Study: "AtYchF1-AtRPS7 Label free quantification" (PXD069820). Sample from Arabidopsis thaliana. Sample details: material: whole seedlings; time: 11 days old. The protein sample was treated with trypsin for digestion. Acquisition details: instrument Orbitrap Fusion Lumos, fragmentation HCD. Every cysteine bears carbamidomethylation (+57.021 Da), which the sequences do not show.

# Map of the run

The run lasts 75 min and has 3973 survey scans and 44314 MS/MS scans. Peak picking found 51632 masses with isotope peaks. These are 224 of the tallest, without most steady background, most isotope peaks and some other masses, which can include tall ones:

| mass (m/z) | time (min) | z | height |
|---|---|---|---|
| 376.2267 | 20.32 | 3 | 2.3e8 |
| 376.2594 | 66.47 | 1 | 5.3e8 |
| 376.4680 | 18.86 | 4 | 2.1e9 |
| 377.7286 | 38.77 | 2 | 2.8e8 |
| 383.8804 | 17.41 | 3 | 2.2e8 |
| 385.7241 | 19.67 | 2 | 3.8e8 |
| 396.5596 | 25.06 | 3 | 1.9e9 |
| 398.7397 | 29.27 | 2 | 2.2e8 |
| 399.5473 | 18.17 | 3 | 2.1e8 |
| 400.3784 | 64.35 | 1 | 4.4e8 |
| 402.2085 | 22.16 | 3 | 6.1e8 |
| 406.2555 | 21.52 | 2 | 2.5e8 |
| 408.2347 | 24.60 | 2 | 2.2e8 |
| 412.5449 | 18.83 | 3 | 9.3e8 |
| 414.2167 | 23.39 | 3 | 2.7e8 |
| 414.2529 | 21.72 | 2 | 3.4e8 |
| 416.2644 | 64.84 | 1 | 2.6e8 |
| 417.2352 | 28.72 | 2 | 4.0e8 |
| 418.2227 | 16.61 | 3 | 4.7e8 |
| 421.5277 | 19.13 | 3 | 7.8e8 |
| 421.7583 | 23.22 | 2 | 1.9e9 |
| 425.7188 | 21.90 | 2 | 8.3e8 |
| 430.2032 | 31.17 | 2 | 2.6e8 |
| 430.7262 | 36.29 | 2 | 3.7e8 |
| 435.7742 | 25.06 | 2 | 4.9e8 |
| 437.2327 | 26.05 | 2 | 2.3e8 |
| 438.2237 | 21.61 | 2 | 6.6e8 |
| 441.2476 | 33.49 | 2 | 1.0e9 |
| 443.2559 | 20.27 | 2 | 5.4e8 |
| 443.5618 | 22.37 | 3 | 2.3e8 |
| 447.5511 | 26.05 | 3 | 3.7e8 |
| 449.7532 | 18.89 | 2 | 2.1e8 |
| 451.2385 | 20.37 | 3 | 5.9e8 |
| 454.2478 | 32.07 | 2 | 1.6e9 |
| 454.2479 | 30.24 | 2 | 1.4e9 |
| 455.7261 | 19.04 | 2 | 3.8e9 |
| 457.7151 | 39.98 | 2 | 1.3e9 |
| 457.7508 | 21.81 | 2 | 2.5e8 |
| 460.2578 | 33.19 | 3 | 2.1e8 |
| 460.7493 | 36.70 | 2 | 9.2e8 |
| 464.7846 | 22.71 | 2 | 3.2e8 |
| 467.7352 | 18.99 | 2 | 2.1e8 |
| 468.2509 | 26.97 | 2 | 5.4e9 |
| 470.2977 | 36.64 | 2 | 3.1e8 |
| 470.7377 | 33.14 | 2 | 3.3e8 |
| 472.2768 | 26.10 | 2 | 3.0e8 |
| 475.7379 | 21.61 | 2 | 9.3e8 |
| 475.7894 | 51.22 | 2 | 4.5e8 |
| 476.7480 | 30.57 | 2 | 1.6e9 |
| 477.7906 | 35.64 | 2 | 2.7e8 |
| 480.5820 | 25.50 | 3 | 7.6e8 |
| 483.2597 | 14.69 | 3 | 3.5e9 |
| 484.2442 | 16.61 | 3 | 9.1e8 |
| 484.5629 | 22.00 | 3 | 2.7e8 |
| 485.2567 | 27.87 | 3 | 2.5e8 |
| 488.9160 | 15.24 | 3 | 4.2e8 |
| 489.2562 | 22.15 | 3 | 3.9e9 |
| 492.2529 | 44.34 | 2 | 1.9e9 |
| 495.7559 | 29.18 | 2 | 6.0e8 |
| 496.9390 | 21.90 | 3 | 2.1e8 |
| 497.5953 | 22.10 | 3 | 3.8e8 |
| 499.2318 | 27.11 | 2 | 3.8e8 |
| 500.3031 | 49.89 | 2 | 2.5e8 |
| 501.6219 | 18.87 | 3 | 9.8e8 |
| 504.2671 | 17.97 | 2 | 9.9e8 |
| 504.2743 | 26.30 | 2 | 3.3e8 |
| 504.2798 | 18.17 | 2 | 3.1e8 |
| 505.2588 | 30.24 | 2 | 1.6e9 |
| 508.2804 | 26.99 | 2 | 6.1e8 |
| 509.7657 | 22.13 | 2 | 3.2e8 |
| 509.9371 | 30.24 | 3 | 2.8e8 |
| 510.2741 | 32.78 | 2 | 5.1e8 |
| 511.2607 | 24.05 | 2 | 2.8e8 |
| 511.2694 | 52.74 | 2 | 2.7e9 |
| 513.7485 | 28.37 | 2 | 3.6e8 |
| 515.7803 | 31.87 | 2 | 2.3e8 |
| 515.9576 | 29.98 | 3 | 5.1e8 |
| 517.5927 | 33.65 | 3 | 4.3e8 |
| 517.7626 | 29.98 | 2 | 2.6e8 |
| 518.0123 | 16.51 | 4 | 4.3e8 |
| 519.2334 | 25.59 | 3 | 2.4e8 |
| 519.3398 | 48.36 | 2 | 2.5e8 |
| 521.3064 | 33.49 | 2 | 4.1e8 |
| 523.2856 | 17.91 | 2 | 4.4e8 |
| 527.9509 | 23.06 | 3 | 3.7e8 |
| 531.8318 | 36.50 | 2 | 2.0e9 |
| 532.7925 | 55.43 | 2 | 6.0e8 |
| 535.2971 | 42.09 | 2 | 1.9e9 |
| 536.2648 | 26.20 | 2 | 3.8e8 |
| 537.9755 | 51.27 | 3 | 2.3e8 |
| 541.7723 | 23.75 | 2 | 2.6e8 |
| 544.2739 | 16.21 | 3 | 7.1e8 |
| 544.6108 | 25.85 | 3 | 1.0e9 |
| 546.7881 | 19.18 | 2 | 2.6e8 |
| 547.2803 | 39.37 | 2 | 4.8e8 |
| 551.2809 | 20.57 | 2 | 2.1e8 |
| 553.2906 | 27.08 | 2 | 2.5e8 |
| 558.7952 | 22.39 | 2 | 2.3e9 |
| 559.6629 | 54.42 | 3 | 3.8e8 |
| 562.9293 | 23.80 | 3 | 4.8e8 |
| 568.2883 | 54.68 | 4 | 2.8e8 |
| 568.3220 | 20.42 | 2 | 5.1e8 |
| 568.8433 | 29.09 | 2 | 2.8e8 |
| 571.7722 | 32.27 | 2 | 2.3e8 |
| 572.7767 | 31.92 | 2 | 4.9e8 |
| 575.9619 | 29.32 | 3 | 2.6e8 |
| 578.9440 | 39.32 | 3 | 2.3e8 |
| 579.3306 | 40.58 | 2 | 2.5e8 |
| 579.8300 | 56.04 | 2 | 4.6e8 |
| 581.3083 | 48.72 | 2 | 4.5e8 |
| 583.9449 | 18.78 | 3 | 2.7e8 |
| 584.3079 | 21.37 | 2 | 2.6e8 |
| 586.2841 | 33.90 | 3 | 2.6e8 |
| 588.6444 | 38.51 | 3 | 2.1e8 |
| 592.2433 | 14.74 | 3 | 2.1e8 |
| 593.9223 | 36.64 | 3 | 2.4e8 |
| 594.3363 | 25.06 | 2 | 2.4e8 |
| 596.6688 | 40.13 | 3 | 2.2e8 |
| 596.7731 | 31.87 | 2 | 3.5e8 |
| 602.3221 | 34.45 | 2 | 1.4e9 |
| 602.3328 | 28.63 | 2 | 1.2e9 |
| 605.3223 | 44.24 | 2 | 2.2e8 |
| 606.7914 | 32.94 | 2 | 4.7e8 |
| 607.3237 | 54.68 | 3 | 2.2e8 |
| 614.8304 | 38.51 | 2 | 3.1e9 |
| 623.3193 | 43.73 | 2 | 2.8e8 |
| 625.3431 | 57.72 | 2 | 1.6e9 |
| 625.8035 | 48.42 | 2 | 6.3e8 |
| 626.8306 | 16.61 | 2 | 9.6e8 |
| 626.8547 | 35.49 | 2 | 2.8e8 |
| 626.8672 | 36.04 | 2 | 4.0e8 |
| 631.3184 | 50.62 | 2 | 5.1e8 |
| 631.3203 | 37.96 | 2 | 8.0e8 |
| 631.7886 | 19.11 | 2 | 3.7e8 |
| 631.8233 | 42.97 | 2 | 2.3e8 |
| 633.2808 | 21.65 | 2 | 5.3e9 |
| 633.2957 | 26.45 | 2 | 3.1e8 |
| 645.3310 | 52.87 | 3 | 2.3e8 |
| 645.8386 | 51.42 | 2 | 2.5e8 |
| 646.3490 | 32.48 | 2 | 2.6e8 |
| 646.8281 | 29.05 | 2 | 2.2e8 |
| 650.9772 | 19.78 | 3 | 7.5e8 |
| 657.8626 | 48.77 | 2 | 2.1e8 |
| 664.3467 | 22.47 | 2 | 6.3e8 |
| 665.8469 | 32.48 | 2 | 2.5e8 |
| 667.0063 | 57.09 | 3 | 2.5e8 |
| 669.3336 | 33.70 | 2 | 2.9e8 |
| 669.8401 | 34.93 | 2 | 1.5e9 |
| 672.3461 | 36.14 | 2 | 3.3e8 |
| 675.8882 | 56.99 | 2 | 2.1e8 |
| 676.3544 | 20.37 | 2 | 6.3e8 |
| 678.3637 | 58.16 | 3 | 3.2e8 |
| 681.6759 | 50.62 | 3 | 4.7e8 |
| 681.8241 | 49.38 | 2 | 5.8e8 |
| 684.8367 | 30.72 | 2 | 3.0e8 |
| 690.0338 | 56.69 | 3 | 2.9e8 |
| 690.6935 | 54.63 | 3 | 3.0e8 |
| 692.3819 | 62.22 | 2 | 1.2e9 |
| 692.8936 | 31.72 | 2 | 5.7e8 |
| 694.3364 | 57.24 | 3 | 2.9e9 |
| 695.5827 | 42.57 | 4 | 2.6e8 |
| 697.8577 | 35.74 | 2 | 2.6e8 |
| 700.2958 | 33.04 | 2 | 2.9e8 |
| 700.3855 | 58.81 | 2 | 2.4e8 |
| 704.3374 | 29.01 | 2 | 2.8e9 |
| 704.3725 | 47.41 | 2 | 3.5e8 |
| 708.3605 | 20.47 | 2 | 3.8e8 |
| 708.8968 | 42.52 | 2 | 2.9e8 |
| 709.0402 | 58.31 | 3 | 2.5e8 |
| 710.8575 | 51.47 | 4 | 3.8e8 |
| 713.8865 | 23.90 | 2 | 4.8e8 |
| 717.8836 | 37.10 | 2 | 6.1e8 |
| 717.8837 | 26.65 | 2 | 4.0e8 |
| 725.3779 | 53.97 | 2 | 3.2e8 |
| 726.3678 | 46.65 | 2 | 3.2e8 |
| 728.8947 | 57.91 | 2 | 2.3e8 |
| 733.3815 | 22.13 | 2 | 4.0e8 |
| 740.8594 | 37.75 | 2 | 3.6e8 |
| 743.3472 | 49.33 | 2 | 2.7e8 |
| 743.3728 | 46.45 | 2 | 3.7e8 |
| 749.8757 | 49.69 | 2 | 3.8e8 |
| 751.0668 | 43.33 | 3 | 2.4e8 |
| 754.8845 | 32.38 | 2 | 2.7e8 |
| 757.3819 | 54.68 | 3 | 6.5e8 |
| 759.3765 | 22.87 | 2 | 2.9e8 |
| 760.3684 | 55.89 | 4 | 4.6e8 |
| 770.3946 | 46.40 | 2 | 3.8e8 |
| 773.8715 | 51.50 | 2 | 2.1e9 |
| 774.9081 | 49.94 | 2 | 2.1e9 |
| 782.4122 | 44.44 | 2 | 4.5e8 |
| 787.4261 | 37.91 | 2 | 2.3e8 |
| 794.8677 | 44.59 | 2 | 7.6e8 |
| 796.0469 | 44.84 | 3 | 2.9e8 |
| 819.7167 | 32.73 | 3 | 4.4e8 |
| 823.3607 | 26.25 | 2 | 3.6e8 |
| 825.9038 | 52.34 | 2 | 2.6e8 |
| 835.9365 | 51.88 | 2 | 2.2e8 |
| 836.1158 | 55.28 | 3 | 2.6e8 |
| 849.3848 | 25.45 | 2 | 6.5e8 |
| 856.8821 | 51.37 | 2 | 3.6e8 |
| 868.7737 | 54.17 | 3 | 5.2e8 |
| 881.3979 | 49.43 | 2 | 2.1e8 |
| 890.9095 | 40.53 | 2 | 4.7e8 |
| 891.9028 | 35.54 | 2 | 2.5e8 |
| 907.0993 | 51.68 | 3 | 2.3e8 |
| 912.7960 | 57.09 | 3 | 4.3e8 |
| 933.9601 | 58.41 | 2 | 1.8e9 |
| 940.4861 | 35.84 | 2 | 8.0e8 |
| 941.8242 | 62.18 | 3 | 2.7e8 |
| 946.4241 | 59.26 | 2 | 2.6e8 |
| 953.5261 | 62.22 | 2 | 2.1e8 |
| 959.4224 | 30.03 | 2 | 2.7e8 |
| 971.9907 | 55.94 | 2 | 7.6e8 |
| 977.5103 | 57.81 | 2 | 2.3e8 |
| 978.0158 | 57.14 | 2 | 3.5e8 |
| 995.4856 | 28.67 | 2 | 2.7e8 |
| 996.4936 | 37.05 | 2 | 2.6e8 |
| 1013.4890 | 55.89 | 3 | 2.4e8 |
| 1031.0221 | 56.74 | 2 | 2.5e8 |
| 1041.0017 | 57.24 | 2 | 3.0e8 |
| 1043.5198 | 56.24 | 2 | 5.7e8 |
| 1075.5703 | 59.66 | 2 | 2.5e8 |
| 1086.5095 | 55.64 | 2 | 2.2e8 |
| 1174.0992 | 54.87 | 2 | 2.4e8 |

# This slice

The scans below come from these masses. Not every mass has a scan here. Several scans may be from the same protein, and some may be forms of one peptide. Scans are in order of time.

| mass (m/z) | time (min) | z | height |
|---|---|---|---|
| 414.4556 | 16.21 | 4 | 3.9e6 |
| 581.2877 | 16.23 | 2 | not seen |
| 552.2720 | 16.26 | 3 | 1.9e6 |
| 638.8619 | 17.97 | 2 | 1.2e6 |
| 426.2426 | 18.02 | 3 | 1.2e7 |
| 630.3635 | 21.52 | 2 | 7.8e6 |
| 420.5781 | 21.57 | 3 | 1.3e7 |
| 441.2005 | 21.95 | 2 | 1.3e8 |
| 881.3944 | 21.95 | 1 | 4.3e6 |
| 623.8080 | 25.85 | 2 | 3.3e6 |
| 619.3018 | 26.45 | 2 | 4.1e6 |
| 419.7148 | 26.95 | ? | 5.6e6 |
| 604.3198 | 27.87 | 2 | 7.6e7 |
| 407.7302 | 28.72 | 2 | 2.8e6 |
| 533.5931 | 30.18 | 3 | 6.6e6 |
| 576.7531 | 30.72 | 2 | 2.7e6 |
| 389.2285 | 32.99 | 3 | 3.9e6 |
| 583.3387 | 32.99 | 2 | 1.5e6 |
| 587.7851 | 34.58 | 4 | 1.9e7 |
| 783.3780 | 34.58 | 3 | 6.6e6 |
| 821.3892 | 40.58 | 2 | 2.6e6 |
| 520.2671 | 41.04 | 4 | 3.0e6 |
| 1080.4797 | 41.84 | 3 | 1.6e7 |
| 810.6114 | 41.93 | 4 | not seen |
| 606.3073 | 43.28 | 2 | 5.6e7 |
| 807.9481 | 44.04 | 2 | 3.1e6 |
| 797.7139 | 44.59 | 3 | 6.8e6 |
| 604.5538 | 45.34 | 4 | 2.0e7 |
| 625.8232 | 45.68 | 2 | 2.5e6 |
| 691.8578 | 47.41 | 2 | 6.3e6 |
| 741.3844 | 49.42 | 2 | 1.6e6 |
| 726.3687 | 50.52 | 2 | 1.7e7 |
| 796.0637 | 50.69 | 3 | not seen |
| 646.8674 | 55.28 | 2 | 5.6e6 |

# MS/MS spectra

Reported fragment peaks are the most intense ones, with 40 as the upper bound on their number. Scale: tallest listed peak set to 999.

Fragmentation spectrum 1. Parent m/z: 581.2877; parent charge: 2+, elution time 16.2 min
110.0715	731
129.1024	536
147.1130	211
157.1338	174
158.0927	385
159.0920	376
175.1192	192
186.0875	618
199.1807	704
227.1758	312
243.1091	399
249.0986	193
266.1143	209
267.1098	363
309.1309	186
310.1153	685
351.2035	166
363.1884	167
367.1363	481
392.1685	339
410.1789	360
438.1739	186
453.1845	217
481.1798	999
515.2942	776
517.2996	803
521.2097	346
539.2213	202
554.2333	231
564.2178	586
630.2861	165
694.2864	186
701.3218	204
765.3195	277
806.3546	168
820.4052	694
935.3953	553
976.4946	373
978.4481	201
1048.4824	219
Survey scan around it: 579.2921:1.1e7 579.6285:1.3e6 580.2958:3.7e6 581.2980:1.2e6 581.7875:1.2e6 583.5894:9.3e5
Candidate sequences:
* ILEEEGDASKA, 90%
Protein: Protein preY, mitochondrial (At4g35905, A0A178US22)
Peak identities:
a2	199.1807
b2	227.1758
y8	806.3546
y9	935.3953
y10	1048.4824

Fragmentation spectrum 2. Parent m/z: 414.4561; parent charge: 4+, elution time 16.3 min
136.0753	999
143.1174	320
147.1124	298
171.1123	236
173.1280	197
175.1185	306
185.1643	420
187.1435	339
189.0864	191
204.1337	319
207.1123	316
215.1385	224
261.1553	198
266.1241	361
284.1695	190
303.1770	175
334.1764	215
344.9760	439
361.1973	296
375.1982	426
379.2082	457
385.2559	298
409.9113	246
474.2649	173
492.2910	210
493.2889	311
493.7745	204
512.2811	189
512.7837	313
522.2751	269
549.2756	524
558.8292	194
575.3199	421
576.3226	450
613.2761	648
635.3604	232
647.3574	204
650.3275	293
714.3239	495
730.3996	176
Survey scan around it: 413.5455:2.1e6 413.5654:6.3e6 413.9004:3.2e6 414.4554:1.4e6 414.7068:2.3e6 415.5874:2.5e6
Candidate sequences:
* VAYPQSDCVIHTHK, 85%
Protein: Ferredoxin-3, chloroplastic (FD3, Q9ZQG8)
Peak identities:
imm Y	136.0753
a2	143.1174
y1	147.1124
b2	171.1123
y2	284.1695
b3	334.1764
y4	522.2751
y5	635.3604

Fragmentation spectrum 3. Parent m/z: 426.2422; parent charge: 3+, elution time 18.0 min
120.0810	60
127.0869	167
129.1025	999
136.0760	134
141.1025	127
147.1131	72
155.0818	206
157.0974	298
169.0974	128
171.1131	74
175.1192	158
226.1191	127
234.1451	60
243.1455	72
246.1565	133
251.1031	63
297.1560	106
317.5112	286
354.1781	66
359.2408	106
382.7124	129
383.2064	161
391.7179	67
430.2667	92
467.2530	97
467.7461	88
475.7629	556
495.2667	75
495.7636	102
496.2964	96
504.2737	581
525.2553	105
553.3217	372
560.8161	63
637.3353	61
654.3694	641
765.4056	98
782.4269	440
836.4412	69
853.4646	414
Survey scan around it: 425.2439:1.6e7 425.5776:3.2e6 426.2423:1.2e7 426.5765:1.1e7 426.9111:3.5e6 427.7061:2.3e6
Candidate sequences:
* GVLGPAQTGHIAR, 99%
Protein: Dimethylallyl, adenosine tRNA methylthiotransferase (At1g62780, Q8VY70)
Peak identities:
int(GP-CO)	127.0869
a2	129.1025
int(PA-CO)	141.1025
int(GP)	155.0818
b2	157.0974
int(PA)	169.0974
int(LG)	171.1131
y1	175.1192
int(GPA)	226.1191
y2	246.1565
int(PAQ)	297.1560
int(GPAQ)	354.1781
y3	359.2408
y7-H2O^2+	382.7124
y7-NH3^2+	383.2064
y7^2+	391.7179
y9-NH3^2+	467.2530
y9^2+	475.7629
y10-H2O^2+	495.2667
y10-NH3^2+	495.7636
y4	496.2964
y10^2+	504.2737
y5	553.3217
y11^2+	560.8161
y6	654.3694
y7-NH3	765.4056
y7	782.4269
y8-NH3	836.4412
y8	853.4646

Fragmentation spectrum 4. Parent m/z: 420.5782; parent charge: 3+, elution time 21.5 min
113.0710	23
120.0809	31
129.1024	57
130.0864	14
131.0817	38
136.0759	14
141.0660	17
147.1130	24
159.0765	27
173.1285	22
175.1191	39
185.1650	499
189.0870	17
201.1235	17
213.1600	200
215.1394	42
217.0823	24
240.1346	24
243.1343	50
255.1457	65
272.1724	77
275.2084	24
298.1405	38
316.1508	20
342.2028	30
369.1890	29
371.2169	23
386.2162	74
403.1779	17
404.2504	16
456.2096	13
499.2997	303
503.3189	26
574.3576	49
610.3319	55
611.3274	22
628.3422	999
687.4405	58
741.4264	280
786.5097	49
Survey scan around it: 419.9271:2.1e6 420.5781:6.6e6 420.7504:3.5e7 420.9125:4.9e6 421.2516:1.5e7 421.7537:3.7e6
Candidate sequences:
* GTDTVVLAVEKK, 90%
Protein: Proteasome subunit alpha type-7-A (PAD1, P30186) (or a close relative)
Peak identities:
y1-H2O	129.1024
y1-NH3	130.0864
a2	131.0817
b2-H2O	141.0660
y1	147.1130
b2	159.0765
y2	275.2084
y3	404.2504
b5-H2O	456.2096
y4	503.3189
y5	574.3576
y6	687.4405
y7	786.5097
Likely also present: VLEINPR/2 at m/z 420.75, with y1 175.1191, b2 213.1600, y2 272.1724, b3 342.2028, y3 386.2162, y4 499.2997, y5 628.3422, y6 741.4264

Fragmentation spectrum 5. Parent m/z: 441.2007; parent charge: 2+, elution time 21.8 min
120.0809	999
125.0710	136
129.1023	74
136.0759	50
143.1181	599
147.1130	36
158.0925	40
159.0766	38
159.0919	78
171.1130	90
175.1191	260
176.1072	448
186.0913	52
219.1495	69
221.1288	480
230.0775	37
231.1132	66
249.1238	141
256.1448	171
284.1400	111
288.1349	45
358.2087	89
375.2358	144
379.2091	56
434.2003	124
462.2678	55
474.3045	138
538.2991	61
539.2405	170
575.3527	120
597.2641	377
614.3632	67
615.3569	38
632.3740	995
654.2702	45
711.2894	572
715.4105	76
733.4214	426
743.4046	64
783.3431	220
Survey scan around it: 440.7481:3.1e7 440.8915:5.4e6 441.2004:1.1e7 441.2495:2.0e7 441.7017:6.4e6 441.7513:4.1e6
Candidate sequences:
* GIGDCFGR, 99%
Protein: ADP,ATP carrier protein 1, mitochondrial (AAC1, P31167)
Peak identities:
imm F	120.0809
a2	143.1181
y1-NH3	158.0925
b2	171.1130
y1	175.1191
y3	379.2091
y4	539.2405
y5	654.2702
y6	711.2894

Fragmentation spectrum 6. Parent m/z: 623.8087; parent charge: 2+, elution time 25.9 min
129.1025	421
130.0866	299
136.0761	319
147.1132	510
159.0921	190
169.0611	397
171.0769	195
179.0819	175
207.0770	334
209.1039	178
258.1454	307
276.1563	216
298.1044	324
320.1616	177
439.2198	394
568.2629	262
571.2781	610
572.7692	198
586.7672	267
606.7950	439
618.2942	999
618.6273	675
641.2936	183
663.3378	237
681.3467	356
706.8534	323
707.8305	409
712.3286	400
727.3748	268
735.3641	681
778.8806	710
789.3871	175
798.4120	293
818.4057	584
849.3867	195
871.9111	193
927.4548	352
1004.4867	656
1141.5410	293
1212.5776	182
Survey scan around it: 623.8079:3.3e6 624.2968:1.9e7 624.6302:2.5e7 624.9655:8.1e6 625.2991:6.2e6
Candidate sequences:
* (carb)-YIEAGVSEHAK, 85%
Protein: Pyrophosphate-energized vacuolar membrane proton pump 1 (AVP1, P31414)
Peak identities:
y1-H2O	129.1025
y1-NH3	130.0866
imm Y	136.0761
y1	147.1132
a1	179.0819
b1	207.0770
b2	320.1616
y7	727.3748
y8	798.4120
y9	927.4548

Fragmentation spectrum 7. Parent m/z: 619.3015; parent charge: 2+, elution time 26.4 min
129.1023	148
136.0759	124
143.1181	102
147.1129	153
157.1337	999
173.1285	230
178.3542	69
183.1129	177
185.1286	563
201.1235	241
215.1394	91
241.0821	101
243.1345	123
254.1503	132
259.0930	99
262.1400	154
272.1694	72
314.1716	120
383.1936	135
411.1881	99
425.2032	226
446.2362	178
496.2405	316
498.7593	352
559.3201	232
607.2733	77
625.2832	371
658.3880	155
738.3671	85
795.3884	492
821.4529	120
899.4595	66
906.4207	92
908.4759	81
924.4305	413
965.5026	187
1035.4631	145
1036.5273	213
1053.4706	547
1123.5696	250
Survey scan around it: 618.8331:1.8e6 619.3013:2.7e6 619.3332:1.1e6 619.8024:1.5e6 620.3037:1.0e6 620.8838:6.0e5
Candidate sequences:
* ALEEGIEAYDK, 99%
Protein: Dimethylallyl, adenosine tRNA methylthiotransferase (At1g62780, Q8VY70)
Peak identities:
y1-H2O	129.1023
imm Y	136.0759
y1	147.1129
a2	157.1337
b2	185.1286
int(LE-CO)	215.1394
int(EE-H2O)	241.0821
int(LE)	243.1345
int(EE)	259.0930
y2	262.1400
b3	314.1716
y3	425.2032
y4	496.2405
y5-H2O	607.2733
y5	625.2832
y6	738.3671
y7	795.3884
y8-H2O	906.4207
y8	924.4305
y9-H2O	1035.4631
y9	1053.4706
Likely also present: ISAGSYVLNANK/2 at m/z 618.83, with b2 201.1235, y4 446.2362, y5 559.3201, y6 658.3880, y7 821.4529, y9 965.5026, y11 1123.5696

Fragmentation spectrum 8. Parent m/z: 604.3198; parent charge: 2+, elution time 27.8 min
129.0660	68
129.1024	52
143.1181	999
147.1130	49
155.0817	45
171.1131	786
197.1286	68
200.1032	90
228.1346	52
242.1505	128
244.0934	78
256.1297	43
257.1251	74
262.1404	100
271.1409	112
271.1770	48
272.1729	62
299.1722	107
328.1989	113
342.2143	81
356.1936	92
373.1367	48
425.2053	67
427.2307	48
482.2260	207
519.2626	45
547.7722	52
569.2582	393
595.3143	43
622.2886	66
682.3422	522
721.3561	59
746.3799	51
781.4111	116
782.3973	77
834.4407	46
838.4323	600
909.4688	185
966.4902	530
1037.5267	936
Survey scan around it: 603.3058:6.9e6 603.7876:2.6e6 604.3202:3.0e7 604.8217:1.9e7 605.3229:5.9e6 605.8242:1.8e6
Candidate sequences:
* AVAGAGVLSGYDK, 99%
Protein: ADP,ATP carrier protein 1, mitochondrial (AAC1, P31167)
Peak identities:
int(AG)	129.0660
y1-H2O	129.1024
a2	143.1181
y1	147.1130
b2	171.1131
int(AGA)	200.1032
int(VAG)	228.1346
b3	242.1505
int(AGAG)	257.1251
y2	262.1404
a4	271.1770
b4	299.1722
y3	425.2053
b6	427.2307
y4	482.2260
y11^2+	519.2626
y5	569.2582
parent-H2O^2+	595.3143
y6	682.3422
y7	781.4111
y8	838.4323
y9	909.4688
y10	966.4902
y11	1037.5267
Likely also present: DQELVSDCLK/2 at m/z 603.79, with b2 244.0934, b3 373.1367, y5 622.2886, y6 721.3561, y7 834.4407

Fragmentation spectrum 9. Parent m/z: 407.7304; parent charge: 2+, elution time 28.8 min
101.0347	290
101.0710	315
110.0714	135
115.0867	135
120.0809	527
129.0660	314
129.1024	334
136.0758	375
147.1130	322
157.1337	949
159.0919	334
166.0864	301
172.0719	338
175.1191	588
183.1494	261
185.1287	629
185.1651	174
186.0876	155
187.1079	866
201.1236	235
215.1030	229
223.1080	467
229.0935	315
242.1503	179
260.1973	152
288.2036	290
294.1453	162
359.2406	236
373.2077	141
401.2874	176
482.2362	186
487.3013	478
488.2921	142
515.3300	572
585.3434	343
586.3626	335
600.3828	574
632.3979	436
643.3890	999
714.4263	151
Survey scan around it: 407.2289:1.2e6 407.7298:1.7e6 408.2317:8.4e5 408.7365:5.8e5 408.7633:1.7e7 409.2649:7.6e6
Candidate sequences:
* (carb)-GAGANILR, 85%
Protein: ADP,ATP carrier protein 1, mitochondrial (AAC1, P31167) (or a close relative)
Peak identities:
b1	101.0347
b2	172.0719
y1	175.1191
b3	229.0935
y2	288.2036
y3	401.2874
y4	515.3300
y5	586.3626
y6	643.3890
y7	714.4263

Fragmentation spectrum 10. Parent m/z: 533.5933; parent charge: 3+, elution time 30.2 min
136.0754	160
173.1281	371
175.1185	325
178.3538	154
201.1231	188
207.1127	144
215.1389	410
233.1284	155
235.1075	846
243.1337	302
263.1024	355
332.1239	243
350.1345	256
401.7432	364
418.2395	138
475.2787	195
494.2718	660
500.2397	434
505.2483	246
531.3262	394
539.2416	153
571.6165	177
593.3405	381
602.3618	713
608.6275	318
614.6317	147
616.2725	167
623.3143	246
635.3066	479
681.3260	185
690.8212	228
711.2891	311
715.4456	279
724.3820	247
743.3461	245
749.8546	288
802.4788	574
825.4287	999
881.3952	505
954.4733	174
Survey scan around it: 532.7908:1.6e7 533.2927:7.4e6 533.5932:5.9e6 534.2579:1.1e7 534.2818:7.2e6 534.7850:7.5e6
Compared with scan 5, this peptide measures about 717.37 Da heavier. The peaks in common include that scan's y1, y4 and y6.
Candidate sequences:
* LSEPYKGIGDCFGR, 99%
Protein: ADP,ATP carrier protein 1, mitochondrial (AAC1, P31167)
Peak identities:
imm Y	136.0754
a2	173.1281
y1	175.1185
b2	201.1231
y9^2+	505.2483
y4	539.2416
y11^2+	635.3066
y12-H2O^2+	690.8212
y6	711.2891
y13^2+	743.3461
y8	881.3952
Likely also present: DFSLALKDR/2 at m/z 532.79, with b2 263.1024, b3 350.1345, y3 418.2395, y4 531.3262, y5 602.3618, y6 715.4456, y7 802.4788

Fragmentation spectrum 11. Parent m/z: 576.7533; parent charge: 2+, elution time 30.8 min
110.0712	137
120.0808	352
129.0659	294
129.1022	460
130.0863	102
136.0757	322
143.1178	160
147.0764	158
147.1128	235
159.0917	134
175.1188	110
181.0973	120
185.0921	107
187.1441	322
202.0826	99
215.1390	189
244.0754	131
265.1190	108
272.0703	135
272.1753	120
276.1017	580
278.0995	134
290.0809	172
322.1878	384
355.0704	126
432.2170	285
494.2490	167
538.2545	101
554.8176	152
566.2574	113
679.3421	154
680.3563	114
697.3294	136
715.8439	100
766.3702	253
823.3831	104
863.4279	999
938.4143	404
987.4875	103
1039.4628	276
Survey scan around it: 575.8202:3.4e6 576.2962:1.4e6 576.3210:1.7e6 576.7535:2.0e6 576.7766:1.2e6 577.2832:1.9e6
Candidate sequences:
* ECPSLEDFR, 99%
Protein: RAN GTPase-activating protein 1 (RANGAP1, Q9LE82)
Peak identities:
imm F	120.0808
y1	175.1188
b2-H2O	272.0703
b2	290.0809
y2	322.1878
y7^2+	432.2170
y4	566.2574
y5	679.3421
y6	766.3702
y7	863.4279

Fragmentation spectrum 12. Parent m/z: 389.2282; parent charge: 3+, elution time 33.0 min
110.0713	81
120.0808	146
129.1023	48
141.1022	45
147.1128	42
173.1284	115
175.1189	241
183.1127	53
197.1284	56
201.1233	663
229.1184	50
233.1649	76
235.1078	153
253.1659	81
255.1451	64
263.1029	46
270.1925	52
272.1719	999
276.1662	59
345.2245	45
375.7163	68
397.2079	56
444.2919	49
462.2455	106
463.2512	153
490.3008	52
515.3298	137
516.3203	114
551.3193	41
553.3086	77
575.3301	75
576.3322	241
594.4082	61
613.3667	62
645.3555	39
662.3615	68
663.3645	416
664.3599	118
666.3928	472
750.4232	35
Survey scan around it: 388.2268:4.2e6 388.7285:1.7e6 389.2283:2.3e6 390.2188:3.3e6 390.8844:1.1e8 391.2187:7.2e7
Candidate sequences:
* DLLRPLADPR, 90%
Protein: RAN GTPase-activating protein 1 (RANGAP1, Q9LE82)
Peak identities:
y1	175.1189
a2	201.1233
b2	229.1184
y2-NH3	255.1451
y2	272.1719
int(PLAD)	397.2079
y5-H2O	553.3086

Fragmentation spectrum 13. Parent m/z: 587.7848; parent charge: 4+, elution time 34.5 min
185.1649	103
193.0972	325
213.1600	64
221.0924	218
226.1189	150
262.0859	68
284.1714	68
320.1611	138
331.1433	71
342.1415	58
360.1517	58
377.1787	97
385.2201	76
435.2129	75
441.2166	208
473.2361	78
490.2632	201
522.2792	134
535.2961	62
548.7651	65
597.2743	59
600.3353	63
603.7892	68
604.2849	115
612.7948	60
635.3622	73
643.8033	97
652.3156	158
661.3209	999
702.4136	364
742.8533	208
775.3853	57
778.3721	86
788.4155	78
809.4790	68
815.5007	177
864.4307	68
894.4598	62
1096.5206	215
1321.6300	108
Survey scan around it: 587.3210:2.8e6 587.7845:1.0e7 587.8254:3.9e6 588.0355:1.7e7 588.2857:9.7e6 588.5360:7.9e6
Compared with scan 2, this peptide measures about 693.31 Da heavier. The peaks in common include that scan's y2, y4 and y5. Moved by the same mass: scan 2's b2 to 864.4307 (b8 here).
Candidate sequences:
* GYVLTCVAYPQSDCVIHTHK, 99%
Protein: Ferredoxin-3, chloroplastic (FD3, Q9ZQG8)
Peak identities:
int(VL-CO)	185.1649
a2	193.0972
int(VL)	213.1600
b2	221.0924
int(PQ)	226.1189
int(TC)	262.0859
y2	284.1714
b3	320.1611
int(CVA)	331.1433
y3	385.2201
y11^3+	441.2166
y4	522.2792
y9^2+	548.7651
y10-H2O^2+	603.7892
y10-NH3^2+	604.2849
y10^2+	612.7948
y5	635.3622
y11-H2O^2+	652.3156
y11^2+	661.3209
y12^2+	742.8533
b7-H2O	775.3853
y13^2+	778.3721
b8	864.4307
y7	894.4598
y9	1096.5206
y11	1321.6300
Likely also present: SGSQLLVLSDR/2 at m/z 587.83, with b4 360.1517, y3 377.1787, b5 473.2361, y4 490.2632, y6 702.4136, y7 815.5007

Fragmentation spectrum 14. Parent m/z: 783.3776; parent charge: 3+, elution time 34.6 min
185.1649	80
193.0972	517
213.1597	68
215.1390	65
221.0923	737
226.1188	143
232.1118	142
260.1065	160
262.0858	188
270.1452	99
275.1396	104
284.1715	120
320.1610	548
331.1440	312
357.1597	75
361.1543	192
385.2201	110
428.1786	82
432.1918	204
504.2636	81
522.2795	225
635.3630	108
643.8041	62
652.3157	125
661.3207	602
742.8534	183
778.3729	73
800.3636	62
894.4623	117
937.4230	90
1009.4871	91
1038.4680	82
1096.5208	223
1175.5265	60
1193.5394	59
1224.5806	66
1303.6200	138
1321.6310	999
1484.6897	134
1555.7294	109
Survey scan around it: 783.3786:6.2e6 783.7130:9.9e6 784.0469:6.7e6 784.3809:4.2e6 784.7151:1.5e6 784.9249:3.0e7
The same neutral mass as scan 13, at another charge and at about the same time. Recurring here: that scan's y4, y5, y7, y9, y11, y11^2+, y12^2+ and y13^2+.
Candidate sequences:
* GYVLTCVAYPQSDCVIHTHK, 99%
Protein: Ferredoxin-3, chloroplastic (FD3, Q9ZQG8)
Peak identities:
int(VL-CO)	185.1649
a2	193.0972
int(VL)	213.1597
int(LT)	215.1390
b2	221.0923
int(PQ)	226.1188
int(CV-CO)	232.1118
int(CV)	260.1065
int(TC)	262.0858
y2	284.1715
b3	320.1610
int(CVA)	331.1440
int(TCV)	361.1543
y3	385.2201
int(PQSD)	428.1786
int(TCVA)	432.1918
y4-H2O	504.2636
y4	522.2795
y5	635.3630
y11-H2O^2+	652.3157
y11^2+	661.3207
y12^2+	742.8534
y13^2+	778.3729
y7	894.4623
y8	1009.4871
y9	1096.5208
y10	1224.5806
y11-H2O	1303.6200
y11	1321.6310
y12	1484.6897
y13	1555.7294

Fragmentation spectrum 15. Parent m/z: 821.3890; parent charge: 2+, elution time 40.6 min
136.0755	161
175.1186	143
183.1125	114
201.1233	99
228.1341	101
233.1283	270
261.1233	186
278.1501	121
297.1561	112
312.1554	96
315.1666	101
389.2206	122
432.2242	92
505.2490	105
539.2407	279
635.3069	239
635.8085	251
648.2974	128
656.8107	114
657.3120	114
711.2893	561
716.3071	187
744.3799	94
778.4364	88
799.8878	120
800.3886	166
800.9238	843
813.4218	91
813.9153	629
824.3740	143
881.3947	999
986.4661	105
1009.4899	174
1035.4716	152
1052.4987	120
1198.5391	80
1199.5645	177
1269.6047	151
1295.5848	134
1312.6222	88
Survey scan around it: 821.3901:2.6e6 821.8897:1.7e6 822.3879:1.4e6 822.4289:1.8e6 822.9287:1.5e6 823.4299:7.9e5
Compared with scan 10, the neutral mass is about 43.01 Da heavier. Shared peaks include scan 10's b2, y1, y4, y6 and y8. Moved by the same mass, divided by the ion's charge: that scan's y11^2+ to 656.8107.
Candidate sequences:
* LSEPYK(carb)GIGDCFGR, 85%
Protein: ADP,ATP carrier protein 1, mitochondrial (AAC1, P31167)
Peak identities:
imm Y	136.0755
y1	175.1186
b2-H2O	183.1125
b2	201.1233
int(GIG)	228.1341
int(PY-CO)	233.1283
int(PY)	261.1233
b3-H2O	312.1554
int(PYK(carb))	432.2242
y4	539.2407
y11-NH3^2+	648.2974
y11^2+	656.8107
y11^2+ isotope	657.3120
y6	711.2893
b7-H2O	800.3886
y7	824.3740
y8	881.3947
y9-NH3	1035.4716
y9	1052.4987
y10-NH3	1198.5391
y11-NH3	1295.5848
y11	1312.6222

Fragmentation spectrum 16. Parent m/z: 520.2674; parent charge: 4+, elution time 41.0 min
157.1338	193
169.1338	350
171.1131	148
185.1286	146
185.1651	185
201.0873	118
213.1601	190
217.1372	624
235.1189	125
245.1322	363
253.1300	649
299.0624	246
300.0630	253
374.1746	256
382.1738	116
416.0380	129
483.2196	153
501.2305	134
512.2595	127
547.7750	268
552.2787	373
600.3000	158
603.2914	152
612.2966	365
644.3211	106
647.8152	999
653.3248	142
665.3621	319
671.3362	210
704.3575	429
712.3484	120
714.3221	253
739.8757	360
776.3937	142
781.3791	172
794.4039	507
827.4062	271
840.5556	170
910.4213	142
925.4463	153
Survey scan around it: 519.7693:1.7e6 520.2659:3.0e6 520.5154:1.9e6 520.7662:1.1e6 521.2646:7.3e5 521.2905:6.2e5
Candidate sequences:
* IGSEGGVALAEALEHCSHLK, 90%
Protein: RAN GTPase-activating protein 1 (RANGAP1, Q9LE82)
Peak identities:
b2	171.1131
b6-H2O	483.2196
b6	501.2305
y8^2+	512.2595
y9^2+	547.7750
b7	600.3000
y10-H2O^2+	603.2914
y10^2+	612.2966
y5	644.3211
y11^2+	647.8152
b8-H2O	653.3248
b8	671.3362
y12^2+	704.3575
y13^2+	739.8757
y6	781.3791
y7	910.4213

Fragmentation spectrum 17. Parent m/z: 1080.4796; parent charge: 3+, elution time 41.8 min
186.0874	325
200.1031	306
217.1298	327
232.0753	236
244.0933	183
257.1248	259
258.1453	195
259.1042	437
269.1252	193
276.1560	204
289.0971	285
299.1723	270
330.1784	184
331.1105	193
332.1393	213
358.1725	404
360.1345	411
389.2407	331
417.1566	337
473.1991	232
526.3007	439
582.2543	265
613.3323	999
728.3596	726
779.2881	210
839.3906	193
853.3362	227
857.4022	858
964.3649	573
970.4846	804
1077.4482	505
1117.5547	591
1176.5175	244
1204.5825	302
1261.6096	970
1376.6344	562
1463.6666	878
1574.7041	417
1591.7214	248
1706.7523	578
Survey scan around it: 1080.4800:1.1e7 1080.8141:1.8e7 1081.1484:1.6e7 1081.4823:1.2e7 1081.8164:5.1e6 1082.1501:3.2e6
Candidate sequences:
* AGACSTCAGQIVSGNVDQSDGSFLEDSHLEK, 99%
Protein: Ferredoxin-3, chloroplastic (FD3, Q9ZQG8)
Peak identities:
int(GQ)	186.0874
b3	200.1031
int(AC)	232.0753
int(DQ)	244.0933
int(AGQ)	257.1248
y2-H2O	258.1453
int(SGN)	259.1042
y2	276.1560
int(GAC)	289.0971
int(GQI)	299.1723
a4	332.1393
int(VSGN)	358.1725
b4	360.1345
y3	389.2407
int(CAGQ)	417.1566
y4	526.3007
y5	613.3323
y6	728.3596
b8	779.2881
y7-H2O	839.3906
y7	857.4022
b10	964.3649
y8	970.4846
b11	1077.4482
y9	1117.5547
b12	1176.5175
y10	1204.5825
y11	1261.6096
y12	1376.6344
y13	1463.6666
y14-NH3	1574.7041
y14	1591.7214
y15	1706.7523

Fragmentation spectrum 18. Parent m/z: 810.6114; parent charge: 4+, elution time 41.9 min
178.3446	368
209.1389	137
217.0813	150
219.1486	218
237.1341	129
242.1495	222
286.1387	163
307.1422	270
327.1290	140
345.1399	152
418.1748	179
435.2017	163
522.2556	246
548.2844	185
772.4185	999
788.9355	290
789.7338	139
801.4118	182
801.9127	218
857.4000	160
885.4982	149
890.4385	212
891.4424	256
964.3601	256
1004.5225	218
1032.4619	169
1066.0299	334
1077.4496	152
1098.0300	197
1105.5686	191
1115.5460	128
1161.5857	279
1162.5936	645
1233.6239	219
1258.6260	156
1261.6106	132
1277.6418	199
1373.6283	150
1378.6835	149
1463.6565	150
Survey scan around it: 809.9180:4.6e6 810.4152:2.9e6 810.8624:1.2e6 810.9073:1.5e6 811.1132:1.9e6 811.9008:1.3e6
Same neutral mass as scan 17, in a different charge state and at about the same time. Shared peaks include scan 17's b10, b11, y7, y11 and y13.
Candidate sequences:
* AGACSTCAGQIVSGNVDQSDGSFLEDSHLEK, 60%
Protein: Ferredoxin-3, chloroplastic (FD3, Q9ZQG8), if the peptide is right
Peak identities:
y7	857.4000
b10	964.3601
y19^2+	1032.4619
b11	1077.4496
y11	1261.6106
y13	1463.6565

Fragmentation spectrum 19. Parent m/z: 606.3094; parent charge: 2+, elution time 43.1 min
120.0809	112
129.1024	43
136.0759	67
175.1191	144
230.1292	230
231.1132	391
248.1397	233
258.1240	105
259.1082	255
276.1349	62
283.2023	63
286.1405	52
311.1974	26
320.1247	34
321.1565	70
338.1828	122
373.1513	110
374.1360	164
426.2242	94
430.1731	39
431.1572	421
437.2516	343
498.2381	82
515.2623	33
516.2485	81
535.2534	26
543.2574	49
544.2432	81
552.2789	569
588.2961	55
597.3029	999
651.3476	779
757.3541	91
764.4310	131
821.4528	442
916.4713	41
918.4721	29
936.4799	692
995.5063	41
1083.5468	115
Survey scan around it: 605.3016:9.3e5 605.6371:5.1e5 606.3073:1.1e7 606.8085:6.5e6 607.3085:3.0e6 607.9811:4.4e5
Candidate sequences:
* QFDGLVDVYR, 99%
Protein: ADP,ATP carrier protein 1, mitochondrial (AAC1, P31167)
Peak identities:
imm F	120.0809
imm Y	136.0759
y1	175.1191
a2	248.1397
b2-H2O	258.1240
b2-NH3	259.1082
b2	276.1349
int(DGL)	286.1405
int(FDG)	320.1247
y2-NH3	321.1565
y2	338.1828
b3-H2O	373.1513
b3-NH3	374.1360
b4-H2O	430.1731
b4-NH3	431.1572
y3	437.2516
y4-NH3	535.2534
b5-H2O	543.2574
b5-NH3	544.2432
y4	552.2789
parent-H2O^2+	597.3029
y5	651.3476
b7-H2O	757.3541
y6	764.4310
y7	821.4528
y8-H2O	918.4721
y8	936.4799
y9	1083.5468

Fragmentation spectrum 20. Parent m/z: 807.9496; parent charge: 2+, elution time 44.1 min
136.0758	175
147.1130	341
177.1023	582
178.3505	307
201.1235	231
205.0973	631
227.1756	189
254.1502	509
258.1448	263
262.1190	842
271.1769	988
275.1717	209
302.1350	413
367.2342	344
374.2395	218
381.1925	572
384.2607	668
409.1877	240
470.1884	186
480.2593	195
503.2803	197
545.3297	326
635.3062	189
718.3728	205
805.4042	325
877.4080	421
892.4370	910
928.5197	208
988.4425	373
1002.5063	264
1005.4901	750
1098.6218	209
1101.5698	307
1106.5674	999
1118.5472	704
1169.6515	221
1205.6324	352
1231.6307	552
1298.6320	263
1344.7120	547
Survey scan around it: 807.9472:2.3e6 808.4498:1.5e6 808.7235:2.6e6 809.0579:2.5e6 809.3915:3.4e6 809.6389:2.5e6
Candidate sequences:
* VK(carb)LLIQNQDEMLK, 60%
* (carb)-VKLLIQNQDEMIK, 25%
Protein: ADP,ATP carrier protein 1, mitochondrial (AAC1, P31167) (or a close relative)
Peak identities for the leading candidate:
y1	147.1130
b2-NH3	254.1502
b2	271.1769
b3-NH3	367.2342
b3	384.2607
y5	635.3062
y7	877.4080
y8-NH3	988.4425
y9	1118.5472
y10	1231.6307
y11	1344.7120

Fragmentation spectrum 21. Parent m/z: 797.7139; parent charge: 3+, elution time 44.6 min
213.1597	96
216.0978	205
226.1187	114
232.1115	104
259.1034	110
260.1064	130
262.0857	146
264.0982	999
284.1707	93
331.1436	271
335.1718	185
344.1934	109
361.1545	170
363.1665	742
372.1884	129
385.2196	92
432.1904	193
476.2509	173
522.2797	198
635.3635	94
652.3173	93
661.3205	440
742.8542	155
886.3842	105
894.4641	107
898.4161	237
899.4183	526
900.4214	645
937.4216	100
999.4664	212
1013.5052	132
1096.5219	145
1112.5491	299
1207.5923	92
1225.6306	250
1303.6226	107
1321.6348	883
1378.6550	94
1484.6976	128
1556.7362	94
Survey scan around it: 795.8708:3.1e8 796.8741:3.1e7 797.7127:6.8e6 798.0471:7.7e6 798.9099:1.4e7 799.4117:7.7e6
Relative to scan 14, the neutral mass is about 43.01 Da heavier. Recurring here: scan 14's y4, y5, y7, y9, y11, y11^2+, y12 and y12^2+. Shifted by that mass: scan 14's b2 to 264.0982, b3 to 363.1665.
Candidate sequences:
* (carb)-GYVLTCVAYPQSDCVIHTHK, 90%
Protein: Ferredoxin-3, chloroplastic (FD3, Q9ZQG8)
Peak identities:
int(VL)	213.1597
int(QS)	216.0978
int(PQ)	226.1187
int(CV-CO)	232.1115
int(CV)	260.1064
int(TC)	262.0857
b2	264.0982
y2	284.1707
int(CVA)	331.1436
a3	335.1718
int(TCV)	361.1545
b3	363.1665
y3	385.2196
int(TCVA)	432.1904
b4	476.2509
y4	522.2797
y5	635.3635
y11-H2O^2+	652.3173
y11^2+	661.3205
y12^2+	742.8542
y7	894.4641
y9	1096.5219
y11-H2O	1303.6226
y11	1321.6348
y12	1484.6976

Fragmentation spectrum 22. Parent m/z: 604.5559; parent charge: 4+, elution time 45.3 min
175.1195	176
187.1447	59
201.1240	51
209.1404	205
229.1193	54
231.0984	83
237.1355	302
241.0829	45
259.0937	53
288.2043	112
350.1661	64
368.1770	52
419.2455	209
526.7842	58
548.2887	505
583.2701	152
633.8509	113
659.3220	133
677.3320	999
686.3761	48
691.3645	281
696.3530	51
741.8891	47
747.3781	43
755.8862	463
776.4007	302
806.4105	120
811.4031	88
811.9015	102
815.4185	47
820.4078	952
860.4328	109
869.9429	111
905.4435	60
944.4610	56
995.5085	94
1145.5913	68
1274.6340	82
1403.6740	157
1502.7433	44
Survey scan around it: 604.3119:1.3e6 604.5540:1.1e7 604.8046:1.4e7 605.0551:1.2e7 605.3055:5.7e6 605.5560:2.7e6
Candidate sequences: no confident match

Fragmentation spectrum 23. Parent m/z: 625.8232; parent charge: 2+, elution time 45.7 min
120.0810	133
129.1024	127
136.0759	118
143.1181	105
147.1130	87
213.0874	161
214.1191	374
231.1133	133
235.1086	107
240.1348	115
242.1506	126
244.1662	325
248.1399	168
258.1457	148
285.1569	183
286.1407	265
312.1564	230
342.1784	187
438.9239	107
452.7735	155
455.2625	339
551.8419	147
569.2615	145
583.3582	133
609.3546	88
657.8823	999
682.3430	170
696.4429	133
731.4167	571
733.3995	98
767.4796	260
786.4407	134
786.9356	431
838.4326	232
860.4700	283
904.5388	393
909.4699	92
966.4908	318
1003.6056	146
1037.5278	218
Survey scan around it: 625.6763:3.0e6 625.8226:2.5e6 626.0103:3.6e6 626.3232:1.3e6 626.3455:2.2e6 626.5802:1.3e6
Relative to scan 8, the neutral mass is about 43.01 Da heavier. The peaks in common include scan 8's y1, y5, y6, y8, y9, y10 and y11. Moved by the same mass: scan 8's b2 to 214.1191, b3 to 285.1569, b4 to 342.1784.
Candidate sequences:
* (carb)-AVAGAGVLSGYDK, 85%
Protein: ADP,ATP carrier protein 1, mitochondrial (AAC1, P31167)
Peak identities:
y1-H2O	129.1024
imm Y	136.0759
y1	147.1130
b2	214.1191
int(LSG-H2O)	240.1348
int(LSG)	258.1457
b3	285.1569
b4	342.1784
y5	569.2615
y6	682.3430
y8	838.4326
y9	909.4699
y10	966.4908
y11	1037.5278

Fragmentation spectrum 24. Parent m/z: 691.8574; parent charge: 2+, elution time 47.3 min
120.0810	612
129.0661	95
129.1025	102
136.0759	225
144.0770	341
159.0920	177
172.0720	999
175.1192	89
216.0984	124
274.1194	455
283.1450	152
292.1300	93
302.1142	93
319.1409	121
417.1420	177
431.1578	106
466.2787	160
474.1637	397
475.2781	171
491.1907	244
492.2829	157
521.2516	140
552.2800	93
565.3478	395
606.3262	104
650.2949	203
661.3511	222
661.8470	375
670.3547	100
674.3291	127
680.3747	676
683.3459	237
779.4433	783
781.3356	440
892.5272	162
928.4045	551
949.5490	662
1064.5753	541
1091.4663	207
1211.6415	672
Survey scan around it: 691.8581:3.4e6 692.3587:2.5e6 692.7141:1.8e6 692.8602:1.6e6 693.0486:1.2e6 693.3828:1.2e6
Candidate sequences:
* (carb)-QFDGLVDVYRK, 75%
Protein: ADP,ATP carrier protein 1, mitochondrial (AAC1, P31167), if the peptide is right
Peak identities:
imm F	120.0810
y1-H2O	129.1025
imm Y	136.0759
a1	144.0770
b1	172.0720
b2-NH3	302.1142
b2	319.1409
b3-NH3	417.1420
y3	466.2787
b4-NH3	474.1637
y8^2+	475.2781
b4	491.1907
y4	565.3478
y10^2+	606.3262
y5	680.3747
parent-NH3^2+	683.3459
y6	779.4433
y7	892.5272
y8	949.5490
y9	1064.5753
y10	1211.6415

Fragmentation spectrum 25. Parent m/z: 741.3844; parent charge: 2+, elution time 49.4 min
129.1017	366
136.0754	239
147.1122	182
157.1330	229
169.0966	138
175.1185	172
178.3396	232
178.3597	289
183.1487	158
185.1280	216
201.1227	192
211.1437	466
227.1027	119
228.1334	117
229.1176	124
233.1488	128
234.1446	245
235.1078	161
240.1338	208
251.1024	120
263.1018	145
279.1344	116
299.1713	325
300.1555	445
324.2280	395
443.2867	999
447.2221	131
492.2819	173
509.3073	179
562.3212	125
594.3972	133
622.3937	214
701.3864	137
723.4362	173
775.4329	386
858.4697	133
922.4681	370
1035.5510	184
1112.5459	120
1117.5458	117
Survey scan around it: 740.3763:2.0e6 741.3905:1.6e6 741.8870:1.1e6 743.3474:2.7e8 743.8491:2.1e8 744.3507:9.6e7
Candidate sequences:
* ALDFLM(ox)GGVSAAVSK, 99%
Protein: ADP,ATP carrier protein 1, mitochondrial (AAC1, P31167)
Peak identities:
y1-H2O	129.1017
y1	147.1122
a2	157.1330
b2	185.1280
y2	234.1446
b3	300.1555
b4	447.2221
y6	562.3212
y8-NH3	701.3864
y9	775.4329
y10-CH4SO	858.4697
y10	922.4681
y11	1035.5510

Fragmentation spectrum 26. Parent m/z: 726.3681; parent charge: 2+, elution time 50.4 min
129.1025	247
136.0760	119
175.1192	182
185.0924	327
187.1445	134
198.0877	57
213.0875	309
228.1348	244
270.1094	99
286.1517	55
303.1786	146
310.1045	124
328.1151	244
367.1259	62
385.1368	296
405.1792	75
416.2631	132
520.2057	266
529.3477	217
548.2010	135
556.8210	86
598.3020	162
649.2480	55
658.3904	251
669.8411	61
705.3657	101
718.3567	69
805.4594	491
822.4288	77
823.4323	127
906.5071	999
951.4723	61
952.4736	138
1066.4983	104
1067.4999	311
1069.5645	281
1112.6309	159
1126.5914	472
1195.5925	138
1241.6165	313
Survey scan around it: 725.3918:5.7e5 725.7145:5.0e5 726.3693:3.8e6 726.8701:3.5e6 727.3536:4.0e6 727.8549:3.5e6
Candidate sequences:
* (carb)-TIKDEGFGSLWR, 30%
* TIK(carb)DEGFGSLWR, 5%
Protein: ADP,ATP carrier protein 1, mitochondrial (AAC1, P31167), if the peptide is right
Peak identities for the leading candidate:
y1	175.1192
y7	822.4288
y8	951.4723
y9	1066.4983

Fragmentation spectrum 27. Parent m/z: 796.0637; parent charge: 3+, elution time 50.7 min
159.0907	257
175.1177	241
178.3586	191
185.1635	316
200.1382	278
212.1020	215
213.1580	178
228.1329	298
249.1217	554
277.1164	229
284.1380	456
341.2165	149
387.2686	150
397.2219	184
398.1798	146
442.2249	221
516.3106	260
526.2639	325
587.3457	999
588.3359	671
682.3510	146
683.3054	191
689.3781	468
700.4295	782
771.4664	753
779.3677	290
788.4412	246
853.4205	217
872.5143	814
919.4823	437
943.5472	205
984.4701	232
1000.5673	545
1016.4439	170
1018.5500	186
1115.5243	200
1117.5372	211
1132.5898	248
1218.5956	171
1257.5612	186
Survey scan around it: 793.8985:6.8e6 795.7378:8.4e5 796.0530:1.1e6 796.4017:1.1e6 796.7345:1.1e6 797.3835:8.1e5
Candidate sequences:
* VLQFHNNMTGDEGATAIAEIVR, 99%
Protein: RAN GTPase-activating protein 1 (RANGAP1, Q9LE82)
Peak identities:
y1	175.1177
a2	185.1635
b2	213.1580
b3	341.2165
y3	387.2686
y4	516.3106
y5	587.3457
y6	700.4295
y7	771.4664
b7	853.4205
y8	872.5143
y9	943.5472
b8	984.4701
y10	1000.5673
b11	1257.5612
Likely also present: FEDNFDATSNLNVMVTPTDKK/3 at m/z 796.05, with b2 277.1164, y6 689.3781, y7 788.4412, y8 919.4823, y9 1018.5500, y10 1132.5898

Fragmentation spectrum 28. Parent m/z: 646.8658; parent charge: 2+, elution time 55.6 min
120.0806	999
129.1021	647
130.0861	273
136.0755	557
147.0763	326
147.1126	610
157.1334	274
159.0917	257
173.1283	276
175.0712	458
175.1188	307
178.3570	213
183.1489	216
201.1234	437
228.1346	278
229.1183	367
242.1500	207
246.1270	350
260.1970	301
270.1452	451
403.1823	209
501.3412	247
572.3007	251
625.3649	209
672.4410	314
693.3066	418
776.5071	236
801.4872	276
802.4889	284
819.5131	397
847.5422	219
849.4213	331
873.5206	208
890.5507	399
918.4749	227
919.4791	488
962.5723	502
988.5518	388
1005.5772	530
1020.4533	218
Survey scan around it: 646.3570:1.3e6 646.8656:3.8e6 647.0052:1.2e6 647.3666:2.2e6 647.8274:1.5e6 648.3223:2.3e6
Candidate sequences:
* SSLDAFK(carb)QILK, 90%
Protein: ADP,ATP carrier protein 1, mitochondrial (AAC1, P31167)
Peak identities:
imm F	120.0806
y1-H2O	129.1021
y1-NH3	130.0861
a2	147.0763
y1	147.1126
int(SL-CO)	173.1283
b2	175.0712
int(SL)	201.1234
int(LD)	229.1183
int(QI)	242.1500
y2	260.1970
b3-H2O	270.1452
b4	403.1823
y4	501.3412
y5	672.4410
y6-NH3	802.4889
y6	819.5131
y7-NH3	873.5206
y7	890.5507
y8-NH3	988.5518
y8	1005.5772

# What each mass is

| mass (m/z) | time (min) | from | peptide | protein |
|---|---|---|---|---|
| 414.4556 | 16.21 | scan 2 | VAYPQSDCVIHTHK | FD3 |
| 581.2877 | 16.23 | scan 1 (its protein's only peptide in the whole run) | ILEEEGDASKA | Protein preY, mitochondrial (A0A178US22) (rests on one peptide) |
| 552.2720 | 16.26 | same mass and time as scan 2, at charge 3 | VAYPQSDCVIHTHK | FD3 |
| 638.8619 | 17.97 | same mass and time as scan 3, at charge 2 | GVLGPAQTGHIAR | Dimethylallyl, adenosine tRNA methylthiotransferase (Q8VY70) |
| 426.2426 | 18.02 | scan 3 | GVLGPAQTGHIAR | Dimethylallyl, adenosine tRNA methylthiotransferase (Q8VY70) |
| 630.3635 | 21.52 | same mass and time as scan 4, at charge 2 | GTDTVVLAVEKK | PAD1 (or a close relative) |
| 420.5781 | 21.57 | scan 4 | GTDTVVLAVEKK | PAD1 (or a close relative) |
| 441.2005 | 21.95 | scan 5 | GIGDCFGR | AAC1 |
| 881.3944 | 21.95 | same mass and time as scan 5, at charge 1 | GIGDCFGR | AAC1 |
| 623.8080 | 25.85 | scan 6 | (carb)-YIEAGVSEHAK | AVP1 |
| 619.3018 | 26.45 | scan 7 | ALEEGIEAYDK | Dimethylallyl, adenosine tRNA methylthiotransferase (Q8VY70) |
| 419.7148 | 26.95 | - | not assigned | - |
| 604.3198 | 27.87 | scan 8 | AVAGAGVLSGYDK | AAC1 |
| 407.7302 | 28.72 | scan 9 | (carb)-GAGANILR | AAC1 (or a close relative) |
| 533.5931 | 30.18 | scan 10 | LSEPYKGIGDCFGR | AAC1 |
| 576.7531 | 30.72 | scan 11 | ECPSLEDFR | RANGAP1 |
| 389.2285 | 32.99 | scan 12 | DLLRPLADPR | RANGAP1 |
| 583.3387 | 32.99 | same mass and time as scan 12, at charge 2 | DLLRPLADPR | RANGAP1 |
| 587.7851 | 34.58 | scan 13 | GYVLTCVAYPQSDCVIHTHK | FD3 |
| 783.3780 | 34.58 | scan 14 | GYVLTCVAYPQSDCVIHTHK | FD3 |
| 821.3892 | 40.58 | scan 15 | LSEPYK(carb)GIGDCFGR | AAC1 |
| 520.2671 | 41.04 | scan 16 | IGSEGGVALAEALEHCSHLK | RANGAP1 |
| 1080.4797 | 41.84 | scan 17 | AGACSTCAGQIVSGNVDQSDGSFLEDSHLEK | FD3 |
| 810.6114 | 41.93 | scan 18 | AGACSTCAGQIVSGNVDQSDGSFLEDSHLEK (uncertain) | FD3, if the peptide is right |
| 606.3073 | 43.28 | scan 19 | QFDGLVDVYR | AAC1 |
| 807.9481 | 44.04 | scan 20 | VK(carb)LLIQNQDEMLK (site uncertain) | AAC1 (or a close relative) |
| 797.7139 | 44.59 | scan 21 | (carb)-GYVLTCVAYPQSDCVIHTHK | FD3 |
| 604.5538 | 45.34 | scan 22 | not assigned | - |
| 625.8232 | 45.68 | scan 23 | (carb)-AVAGAGVLSGYDK | AAC1 |
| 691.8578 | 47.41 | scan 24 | (carb)-QFDGLVDVYRK (uncertain) | AAC1, if the peptide is right |
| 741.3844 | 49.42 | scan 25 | ALDFLM(ox)GGVSAAVSK | AAC1 |
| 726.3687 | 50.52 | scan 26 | (carb)-TIKDEGFGSLWR (only a guess) | AAC1, if the peptide is right |
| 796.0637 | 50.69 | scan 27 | VLQFHNNMTGDEGATAIAEIVR | RANGAP1 |
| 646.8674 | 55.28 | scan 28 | SSLDAFK(carb)QILK | AAC1 |

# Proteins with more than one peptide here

- Scans 2, 13, 14, 17 and 21: 3 peptides of Ferredoxin-3, chloroplastic (FD3, Q9ZQG8). These scans cover residues 100-150 of its 155 residues. Scan 18 may belong here too.
- Scans 3 and 7: 2 peptides of Dimethylallyl, adenosine tRNA methylthiotransferase (At1g62780, Q8VY70). These scans cover residues 36-48 and 153-163 of its 237 residues.
- Scans 5, 8, 9, 10, 15, 19, 20, 23, 25 and 28: 8 peptides of ADP,ATP carrier protein 1, mitochondrial (AAC1, P31167). These scans cover residues 81-95, 104-116, 120-133, 228-237, 326-336 and 346-366 of its 381 residues. 2 of the peptides could also come from a close relative. Scans 24 and 26 may belong here too.
- Scans 11, 12, 16 and 27: 4 peptides of RAN GTPase-activating protein 1 (RANGAP1, Q9LE82). These scans cover residues 137-146, 269-299 and 305-324 of its 535 residues.